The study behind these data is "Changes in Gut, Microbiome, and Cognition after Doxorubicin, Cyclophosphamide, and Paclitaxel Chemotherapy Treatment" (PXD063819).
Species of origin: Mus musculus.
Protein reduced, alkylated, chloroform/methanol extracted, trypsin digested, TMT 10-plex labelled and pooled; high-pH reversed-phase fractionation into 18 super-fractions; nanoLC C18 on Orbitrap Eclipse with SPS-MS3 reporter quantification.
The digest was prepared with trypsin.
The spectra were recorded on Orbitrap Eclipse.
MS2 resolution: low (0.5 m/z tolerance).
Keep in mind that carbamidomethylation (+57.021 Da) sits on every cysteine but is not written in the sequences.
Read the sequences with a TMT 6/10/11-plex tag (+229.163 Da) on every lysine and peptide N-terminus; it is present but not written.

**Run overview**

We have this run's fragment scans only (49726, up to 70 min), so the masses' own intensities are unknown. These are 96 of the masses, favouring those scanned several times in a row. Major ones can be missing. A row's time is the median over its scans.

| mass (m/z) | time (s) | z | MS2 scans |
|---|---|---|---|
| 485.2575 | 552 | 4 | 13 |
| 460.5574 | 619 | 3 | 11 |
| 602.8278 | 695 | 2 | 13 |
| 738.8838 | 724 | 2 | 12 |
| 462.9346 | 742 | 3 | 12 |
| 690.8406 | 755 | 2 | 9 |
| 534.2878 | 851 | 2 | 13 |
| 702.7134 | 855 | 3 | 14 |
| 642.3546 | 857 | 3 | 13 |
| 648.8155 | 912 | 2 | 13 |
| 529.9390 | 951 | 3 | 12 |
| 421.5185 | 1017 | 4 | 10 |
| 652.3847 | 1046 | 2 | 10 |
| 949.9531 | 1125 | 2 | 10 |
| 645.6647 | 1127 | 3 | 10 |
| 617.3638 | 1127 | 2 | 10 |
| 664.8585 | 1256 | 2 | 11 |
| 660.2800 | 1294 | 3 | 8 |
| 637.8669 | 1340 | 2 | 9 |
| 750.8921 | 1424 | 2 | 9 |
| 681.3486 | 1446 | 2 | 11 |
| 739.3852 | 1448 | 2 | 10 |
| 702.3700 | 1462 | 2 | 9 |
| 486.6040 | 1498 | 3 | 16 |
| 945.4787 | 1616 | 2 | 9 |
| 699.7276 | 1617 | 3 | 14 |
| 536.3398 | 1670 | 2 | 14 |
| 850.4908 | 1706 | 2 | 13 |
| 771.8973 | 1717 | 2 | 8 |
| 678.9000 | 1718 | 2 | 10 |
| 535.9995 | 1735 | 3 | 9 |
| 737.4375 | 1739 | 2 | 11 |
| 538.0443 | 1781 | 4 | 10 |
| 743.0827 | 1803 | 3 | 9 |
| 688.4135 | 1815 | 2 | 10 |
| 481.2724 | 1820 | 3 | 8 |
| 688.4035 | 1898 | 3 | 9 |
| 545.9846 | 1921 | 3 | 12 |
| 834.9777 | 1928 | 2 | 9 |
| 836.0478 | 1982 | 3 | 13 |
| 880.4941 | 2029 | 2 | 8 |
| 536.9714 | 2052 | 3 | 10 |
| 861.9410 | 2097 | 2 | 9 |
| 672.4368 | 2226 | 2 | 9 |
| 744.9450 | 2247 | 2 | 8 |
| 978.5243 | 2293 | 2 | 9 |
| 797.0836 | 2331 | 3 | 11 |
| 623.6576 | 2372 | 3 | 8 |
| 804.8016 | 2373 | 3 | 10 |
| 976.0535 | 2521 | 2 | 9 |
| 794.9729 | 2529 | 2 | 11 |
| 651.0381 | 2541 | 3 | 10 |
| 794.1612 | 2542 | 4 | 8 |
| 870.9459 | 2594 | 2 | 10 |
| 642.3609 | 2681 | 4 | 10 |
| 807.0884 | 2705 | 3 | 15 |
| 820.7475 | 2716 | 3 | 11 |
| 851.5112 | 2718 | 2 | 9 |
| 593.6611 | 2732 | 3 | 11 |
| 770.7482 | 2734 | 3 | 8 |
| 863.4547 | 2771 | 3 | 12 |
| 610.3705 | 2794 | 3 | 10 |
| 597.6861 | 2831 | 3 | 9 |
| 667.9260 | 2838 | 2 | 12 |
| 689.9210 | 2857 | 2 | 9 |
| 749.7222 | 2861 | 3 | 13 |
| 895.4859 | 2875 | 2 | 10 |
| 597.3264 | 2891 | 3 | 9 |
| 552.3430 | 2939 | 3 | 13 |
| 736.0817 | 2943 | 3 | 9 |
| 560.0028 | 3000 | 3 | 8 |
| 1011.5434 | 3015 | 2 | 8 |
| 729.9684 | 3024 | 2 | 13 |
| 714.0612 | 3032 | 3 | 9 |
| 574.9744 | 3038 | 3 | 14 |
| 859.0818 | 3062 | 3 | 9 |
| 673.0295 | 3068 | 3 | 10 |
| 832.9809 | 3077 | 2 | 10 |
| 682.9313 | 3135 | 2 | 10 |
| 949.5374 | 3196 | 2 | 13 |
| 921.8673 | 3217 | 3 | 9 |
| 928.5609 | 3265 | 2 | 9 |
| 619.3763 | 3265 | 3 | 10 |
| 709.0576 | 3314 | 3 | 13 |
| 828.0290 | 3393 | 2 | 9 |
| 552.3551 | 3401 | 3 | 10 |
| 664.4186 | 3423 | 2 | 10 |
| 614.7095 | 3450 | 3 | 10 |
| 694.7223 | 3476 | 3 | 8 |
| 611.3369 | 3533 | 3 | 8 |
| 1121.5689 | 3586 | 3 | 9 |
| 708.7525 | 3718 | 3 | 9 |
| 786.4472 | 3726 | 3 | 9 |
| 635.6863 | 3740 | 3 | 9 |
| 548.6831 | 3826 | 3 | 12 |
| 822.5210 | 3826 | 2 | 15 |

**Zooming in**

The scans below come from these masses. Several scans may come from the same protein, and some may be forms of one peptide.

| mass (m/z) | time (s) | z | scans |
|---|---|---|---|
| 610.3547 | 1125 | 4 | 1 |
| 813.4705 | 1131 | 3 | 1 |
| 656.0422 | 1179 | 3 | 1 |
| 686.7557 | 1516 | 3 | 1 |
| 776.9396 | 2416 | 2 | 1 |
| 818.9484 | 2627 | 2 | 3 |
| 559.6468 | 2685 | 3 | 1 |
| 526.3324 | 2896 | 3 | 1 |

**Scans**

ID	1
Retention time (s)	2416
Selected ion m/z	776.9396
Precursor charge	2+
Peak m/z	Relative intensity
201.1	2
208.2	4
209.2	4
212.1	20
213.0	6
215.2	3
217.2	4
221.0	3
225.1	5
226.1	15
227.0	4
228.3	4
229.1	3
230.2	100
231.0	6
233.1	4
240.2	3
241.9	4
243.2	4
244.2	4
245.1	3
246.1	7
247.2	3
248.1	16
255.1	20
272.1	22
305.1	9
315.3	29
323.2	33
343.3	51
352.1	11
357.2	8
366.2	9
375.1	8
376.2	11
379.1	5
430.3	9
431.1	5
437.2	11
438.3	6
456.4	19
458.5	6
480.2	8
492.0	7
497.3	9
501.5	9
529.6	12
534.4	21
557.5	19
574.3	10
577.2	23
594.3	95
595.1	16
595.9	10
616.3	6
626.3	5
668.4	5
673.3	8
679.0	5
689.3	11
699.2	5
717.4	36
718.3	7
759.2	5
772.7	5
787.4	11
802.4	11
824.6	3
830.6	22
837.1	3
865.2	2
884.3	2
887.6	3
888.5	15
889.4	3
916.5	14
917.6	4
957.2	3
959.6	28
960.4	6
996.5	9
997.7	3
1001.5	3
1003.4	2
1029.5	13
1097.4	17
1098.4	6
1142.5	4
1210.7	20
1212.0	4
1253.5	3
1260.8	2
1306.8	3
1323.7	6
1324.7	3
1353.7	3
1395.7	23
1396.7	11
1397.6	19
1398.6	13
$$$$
Candidates:
1) LLTCIEPPQPR - 99%
Source protein: Serine/threonine-protein phosphatase 6 regulatory subunit 3 (Ppp6r3, Q922D4)
Matched peaks:
255.1: y2-NH3
272.1: y2
315.3: a1
343.3: b1
456.4: b2
497.3: y4
529.6: a3
557.5: b3
594.3: y5
717.4: b4
718.3: b4 M+1
830.6: b5
959.6: b6
960.4: b6 M+1
996.5: y8
997.7: y8 M+1
1097.4: y9
1098.4: y9 M+1
1210.7: y10

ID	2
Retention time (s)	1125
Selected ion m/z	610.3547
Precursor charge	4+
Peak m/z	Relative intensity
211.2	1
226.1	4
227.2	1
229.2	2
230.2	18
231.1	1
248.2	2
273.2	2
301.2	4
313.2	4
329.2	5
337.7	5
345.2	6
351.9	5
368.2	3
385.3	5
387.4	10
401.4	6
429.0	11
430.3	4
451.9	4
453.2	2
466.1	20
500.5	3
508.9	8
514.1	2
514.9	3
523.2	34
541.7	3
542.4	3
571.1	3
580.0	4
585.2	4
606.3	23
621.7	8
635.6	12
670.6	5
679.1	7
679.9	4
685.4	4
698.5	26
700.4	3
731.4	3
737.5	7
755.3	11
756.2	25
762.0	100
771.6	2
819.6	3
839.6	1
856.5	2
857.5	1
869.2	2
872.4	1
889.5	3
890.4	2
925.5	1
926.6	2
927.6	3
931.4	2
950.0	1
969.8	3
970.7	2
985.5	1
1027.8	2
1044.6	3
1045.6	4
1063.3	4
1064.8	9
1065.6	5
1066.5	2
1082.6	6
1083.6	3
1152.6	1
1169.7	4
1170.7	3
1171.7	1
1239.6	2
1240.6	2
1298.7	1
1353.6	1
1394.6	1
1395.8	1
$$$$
Candidates:
1) DKVENPQSPENKPLR - 99%
Source protein: Cadherin-17 (Cdh17, Q9R100)
Matched peaks:
345.2: b1
351.9: b2++
385.3: y3
401.4: b3++
429.0: y5++
466.1: b4++
523.2: b5++
635.6: b7++
679.1: b8++
755.3: y11++
819.6: y12++
856.5: y5
857.5: y5 M+1
1044.6: b5
1064.8: y7-H2O
1082.6: y7
1083.6: y7 M+1
1169.7: y8
1170.7: y8 M+1

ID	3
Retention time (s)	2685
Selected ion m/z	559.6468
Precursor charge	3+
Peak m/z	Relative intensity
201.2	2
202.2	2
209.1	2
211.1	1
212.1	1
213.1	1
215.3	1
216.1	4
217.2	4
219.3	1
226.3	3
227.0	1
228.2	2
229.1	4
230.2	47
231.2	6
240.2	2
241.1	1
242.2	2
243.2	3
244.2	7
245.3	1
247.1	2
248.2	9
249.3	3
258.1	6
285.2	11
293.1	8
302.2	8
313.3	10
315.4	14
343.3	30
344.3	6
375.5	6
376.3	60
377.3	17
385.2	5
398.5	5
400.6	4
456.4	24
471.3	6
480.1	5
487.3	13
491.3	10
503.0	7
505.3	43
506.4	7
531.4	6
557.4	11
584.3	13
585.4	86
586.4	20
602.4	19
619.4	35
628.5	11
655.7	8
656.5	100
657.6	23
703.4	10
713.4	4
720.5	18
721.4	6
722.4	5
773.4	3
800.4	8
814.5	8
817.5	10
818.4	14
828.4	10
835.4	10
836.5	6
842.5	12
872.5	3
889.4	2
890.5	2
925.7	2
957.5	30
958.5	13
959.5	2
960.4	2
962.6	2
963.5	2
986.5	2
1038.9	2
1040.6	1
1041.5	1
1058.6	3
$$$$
Candidates:
1) ILEAWDTNEK - 99%
Source protein: Serine/threonine-protein phosphatase 6 regulatory subunit 3 (Ppp6r3, Q922D4)
Matched peaks:
343.3: b1
376.3: y1
377.3: y1 M+1
456.4: b2
487.3: y2-H2O
505.3: y2
506.4: y2 M+1
557.4: a3
585.4: b3
586.4: b3 M+1
602.4: y8-H2O++ or y3-NH3
619.4: y3
628.5: a4
656.5: b4
657.6: b4 M+1
703.4: y4-NH3
720.5: y4
721.4: y4 M+1
817.5: y5-H2O
818.4: y5-NH3
835.4: y5
836.5: y5 M+1
842.5: b5
957.5: b6
958.5: b6 M+1
1058.6: b7

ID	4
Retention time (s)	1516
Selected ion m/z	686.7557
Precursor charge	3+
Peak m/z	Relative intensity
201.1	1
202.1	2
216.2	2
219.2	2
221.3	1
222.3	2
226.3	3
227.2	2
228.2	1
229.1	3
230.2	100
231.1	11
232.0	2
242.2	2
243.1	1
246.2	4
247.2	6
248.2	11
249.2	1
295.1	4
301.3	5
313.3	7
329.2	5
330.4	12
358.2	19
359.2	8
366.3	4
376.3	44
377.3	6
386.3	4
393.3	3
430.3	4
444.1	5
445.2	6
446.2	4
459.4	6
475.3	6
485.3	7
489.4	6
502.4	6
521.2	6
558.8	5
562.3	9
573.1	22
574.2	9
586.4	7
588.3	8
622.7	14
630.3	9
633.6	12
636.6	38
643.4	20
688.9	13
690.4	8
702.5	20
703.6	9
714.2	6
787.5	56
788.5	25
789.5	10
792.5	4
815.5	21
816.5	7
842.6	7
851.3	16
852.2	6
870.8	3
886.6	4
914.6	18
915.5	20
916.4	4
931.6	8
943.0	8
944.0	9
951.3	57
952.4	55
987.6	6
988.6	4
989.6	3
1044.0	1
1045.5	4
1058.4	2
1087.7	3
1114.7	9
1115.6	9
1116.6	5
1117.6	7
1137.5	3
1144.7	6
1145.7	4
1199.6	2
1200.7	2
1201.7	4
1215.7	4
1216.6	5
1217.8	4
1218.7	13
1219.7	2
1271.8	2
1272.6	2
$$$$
Candidates:
1) QSGAELVKPGASVK - 99%
Source protein: Igh protein (Igh, Q58E61)
Matched peaks:
358.2: b1
376.3: y1
377.3: y1 M+1
445.2: b2
475.3: y2
485.3: b3-NH3
502.4: b3
562.3: y3
573.1: y7++
622.7: y8++
633.6: y4
636.6: b8++
690.4: y5
702.5: b5
703.6: b5 M+1
787.5: y6
788.5: y6 M+1
792.5: b12++
815.5: b6
816.5: b6 M+1
851.3: y13++
914.6: b7
1271.8: b8
1272.6: b8 M+1

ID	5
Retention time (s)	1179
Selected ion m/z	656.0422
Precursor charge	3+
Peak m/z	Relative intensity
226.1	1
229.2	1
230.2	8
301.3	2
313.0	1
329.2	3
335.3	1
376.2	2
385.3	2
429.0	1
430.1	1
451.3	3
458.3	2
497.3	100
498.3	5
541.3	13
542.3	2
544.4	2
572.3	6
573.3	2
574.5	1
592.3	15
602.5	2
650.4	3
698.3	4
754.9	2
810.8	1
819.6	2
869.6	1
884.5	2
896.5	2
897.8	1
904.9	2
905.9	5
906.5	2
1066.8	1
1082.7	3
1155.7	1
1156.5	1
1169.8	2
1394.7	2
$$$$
Compared with scan 2, the neutral mass is about 472.28 Da lighter. The peaks in common include scan 2's y7 and y8. Moved by the same mass: scan 2's b5 to 572.3 (b3 here).
Candidates:
1) VENPQSPENKPLR - 90%
Source protein: Cadherin-17 (Cdh17, Q9R100)
Matched peaks:
329.2: b1
458.3: b2
572.3: b3
573.3: b3 M+1
650.4: precursor-H2O+++
698.3: y10++
1082.7: y7
1169.8: y8

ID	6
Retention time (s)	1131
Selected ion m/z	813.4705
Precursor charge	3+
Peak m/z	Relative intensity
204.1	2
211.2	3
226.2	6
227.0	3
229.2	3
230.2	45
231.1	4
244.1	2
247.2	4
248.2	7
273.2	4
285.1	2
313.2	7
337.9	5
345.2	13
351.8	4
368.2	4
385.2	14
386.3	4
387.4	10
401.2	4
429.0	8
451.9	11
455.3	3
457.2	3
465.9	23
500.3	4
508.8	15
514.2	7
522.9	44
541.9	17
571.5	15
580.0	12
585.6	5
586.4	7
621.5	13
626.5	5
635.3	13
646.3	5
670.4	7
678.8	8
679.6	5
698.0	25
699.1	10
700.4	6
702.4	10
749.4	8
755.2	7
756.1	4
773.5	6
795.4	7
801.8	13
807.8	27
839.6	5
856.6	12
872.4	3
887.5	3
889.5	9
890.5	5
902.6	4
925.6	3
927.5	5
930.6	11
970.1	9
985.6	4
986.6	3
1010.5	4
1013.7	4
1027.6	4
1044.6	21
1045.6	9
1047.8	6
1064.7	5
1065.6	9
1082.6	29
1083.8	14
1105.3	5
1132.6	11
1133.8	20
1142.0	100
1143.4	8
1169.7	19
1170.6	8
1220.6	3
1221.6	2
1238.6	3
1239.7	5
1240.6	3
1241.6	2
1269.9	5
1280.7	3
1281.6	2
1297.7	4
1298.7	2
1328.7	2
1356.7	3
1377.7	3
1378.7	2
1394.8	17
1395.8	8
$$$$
Same neutral mass as scan 2, in a different charge state and at about the same time. Shared peaks include that scan's b5, b5++, b7++, y3, y5, y5++, y7 and y8.
Candidates:
1) DKVENPQSPENKPLR - 99%
Source protein: Cadherin-17 (Cdh17, Q9R100)
Matched peaks:
345.2: b1
368.2: y3-NH3
385.2: y3
386.3: y3 M+1
401.2: b3++
429.0: y5++
465.9: b4++ or y10+++
522.9: b5++
541.9: y7++
571.5: b6++
580.0: y13+++
585.6: y8++
635.3: b7++
698.0: y10++
702.4: b2
773.5: a3
807.8: precursor-H2O+++
856.6: y5
930.6: b4
985.6: y6
986.6: y6 M+1
1044.6: b5
1045.6: b5 M+1
1047.8: y14++
1065.6: y7-NH3
1082.6: y7
1083.8: y7 M+1
1132.6: b14++
1169.7: y8
1170.6: y8 M+1
1280.7: y9-NH3
1281.6: y9-NH3 M+1
1297.7: y9
1298.7: y9 M+1
1356.7: b8
1394.8: y10
1395.8: y10 M+1

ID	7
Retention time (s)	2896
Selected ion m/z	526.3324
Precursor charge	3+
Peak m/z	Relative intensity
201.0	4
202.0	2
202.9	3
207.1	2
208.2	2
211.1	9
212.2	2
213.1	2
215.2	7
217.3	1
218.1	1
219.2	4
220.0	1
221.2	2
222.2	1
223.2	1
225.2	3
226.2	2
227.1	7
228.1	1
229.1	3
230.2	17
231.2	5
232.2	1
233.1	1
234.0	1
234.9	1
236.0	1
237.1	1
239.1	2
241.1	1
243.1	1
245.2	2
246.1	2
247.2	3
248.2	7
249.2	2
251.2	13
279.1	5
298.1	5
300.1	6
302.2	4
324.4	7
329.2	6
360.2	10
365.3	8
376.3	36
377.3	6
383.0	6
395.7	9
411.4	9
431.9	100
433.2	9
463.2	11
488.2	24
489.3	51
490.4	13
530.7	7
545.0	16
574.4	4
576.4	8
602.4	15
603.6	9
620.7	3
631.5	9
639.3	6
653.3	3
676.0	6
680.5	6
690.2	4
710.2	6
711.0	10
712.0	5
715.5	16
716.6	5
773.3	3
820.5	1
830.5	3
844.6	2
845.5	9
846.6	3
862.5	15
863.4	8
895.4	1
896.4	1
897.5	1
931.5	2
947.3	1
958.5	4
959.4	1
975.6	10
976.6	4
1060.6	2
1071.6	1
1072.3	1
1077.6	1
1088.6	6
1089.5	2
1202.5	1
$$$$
Candidates:
1) RDFVDLIIK - 99%
Source protein: Serine/threonine-protein phosphatase 6 regulatory subunit 3 (Ppp6r3, Q922D4)
Matched peaks:
251.2: b2++
365.3: b4-H2O++
376.3: y1
377.3: y1 M+1
431.9: b5++
488.2: b6++
489.3: y2
490.4: y2 M+1
545.0: b7++
602.4: y3
715.5: y4
716.6: y4 M+1
830.5: y5
845.5: b5-NH3
846.6: b5-NH3 M+1
862.5: b5
863.4: b5 M+1
975.6: b6
976.6: b6 M+1
1088.6: b7
1089.5: b7 M+1

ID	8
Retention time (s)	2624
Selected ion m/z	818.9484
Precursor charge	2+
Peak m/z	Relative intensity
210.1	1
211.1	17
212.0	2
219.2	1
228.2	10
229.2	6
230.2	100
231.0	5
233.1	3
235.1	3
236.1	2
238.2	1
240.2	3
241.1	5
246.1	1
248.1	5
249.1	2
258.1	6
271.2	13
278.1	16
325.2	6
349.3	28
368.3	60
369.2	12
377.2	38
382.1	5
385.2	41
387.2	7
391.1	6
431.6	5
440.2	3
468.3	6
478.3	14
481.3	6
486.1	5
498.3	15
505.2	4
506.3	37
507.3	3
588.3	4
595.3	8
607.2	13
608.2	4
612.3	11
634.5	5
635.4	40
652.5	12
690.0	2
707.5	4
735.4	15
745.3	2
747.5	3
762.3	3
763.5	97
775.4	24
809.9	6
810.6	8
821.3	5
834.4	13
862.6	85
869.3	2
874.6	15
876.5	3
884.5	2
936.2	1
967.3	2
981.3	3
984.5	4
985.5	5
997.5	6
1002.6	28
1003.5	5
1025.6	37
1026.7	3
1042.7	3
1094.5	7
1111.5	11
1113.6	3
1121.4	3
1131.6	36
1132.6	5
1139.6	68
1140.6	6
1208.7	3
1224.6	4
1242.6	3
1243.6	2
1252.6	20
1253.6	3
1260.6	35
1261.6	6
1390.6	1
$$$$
Candidates:
1) FEEQVYNIPIR - 99%
Source protein: Cadherin-17 (Cdh17, Q9R100)
Matched peaks:
271.2: y2-NH3
349.3: a1
368.3: y3-NH3
369.2: y3-NH3 M+1
377.2: b1
385.2: y3
478.3: a2
481.3: y4-NH3
498.3: y4
506.3: b2
507.3: b2 M+1
595.3: y5-NH3
607.2: a3
612.3: y5
635.4: b3
735.4: a4
745.3: b4-H2O
763.5: b4
775.4: y6
834.4: a5
862.6: b5
874.6: y7
985.5: y8-NH3
997.5: a6
1002.6: y8
1003.5: y8 M+1
1025.6: b6
1026.7: b6 M+1
1111.5: a7
1113.6: y9-H2O
1131.6: y9
1132.6: y9 M+1
1139.6: b7
1140.6: b7 M+1
1224.6: a8
1242.6: y10-H2O
1252.6: b8
1253.6: b8 M+1
1260.6: y10
1261.6: y10 M+1

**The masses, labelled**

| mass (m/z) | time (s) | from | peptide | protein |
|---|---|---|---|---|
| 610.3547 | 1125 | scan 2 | DKVENPQSPENKPLR | Cdh17 |
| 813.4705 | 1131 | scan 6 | DKVENPQSPENKPLR | Cdh17 |
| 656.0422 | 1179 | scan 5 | VENPQSPENKPLR | Cdh17 |
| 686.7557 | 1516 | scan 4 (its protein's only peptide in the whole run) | QSGAELVKPGASVK | Igh (rests on one peptide) |
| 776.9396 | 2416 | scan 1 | LLTCIEPPQPR | Ppp6r3 |
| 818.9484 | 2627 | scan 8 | FEEQVYNIPIR | Cdh17 |
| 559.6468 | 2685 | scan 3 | ILEAWDTNEK | Ppp6r3 |
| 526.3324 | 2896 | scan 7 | RDFVDLIIK | Ppp6r3 |

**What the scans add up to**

- Scans 1, 3 and 7: 3 peptides of Serine/threonine-protein phosphatase 6 regulatory subunit 3 (Ppp6r3, Q922D4). These scans cover residues 147-155, 169-179 and 437-446 of its 844 residues.
- Scans 2, 5, 6 and 8: 3 peptides of Cadherin-17 (Cdh17, Q9R100). These scans cover residues 734-744 and 812-826 of its 827 residues.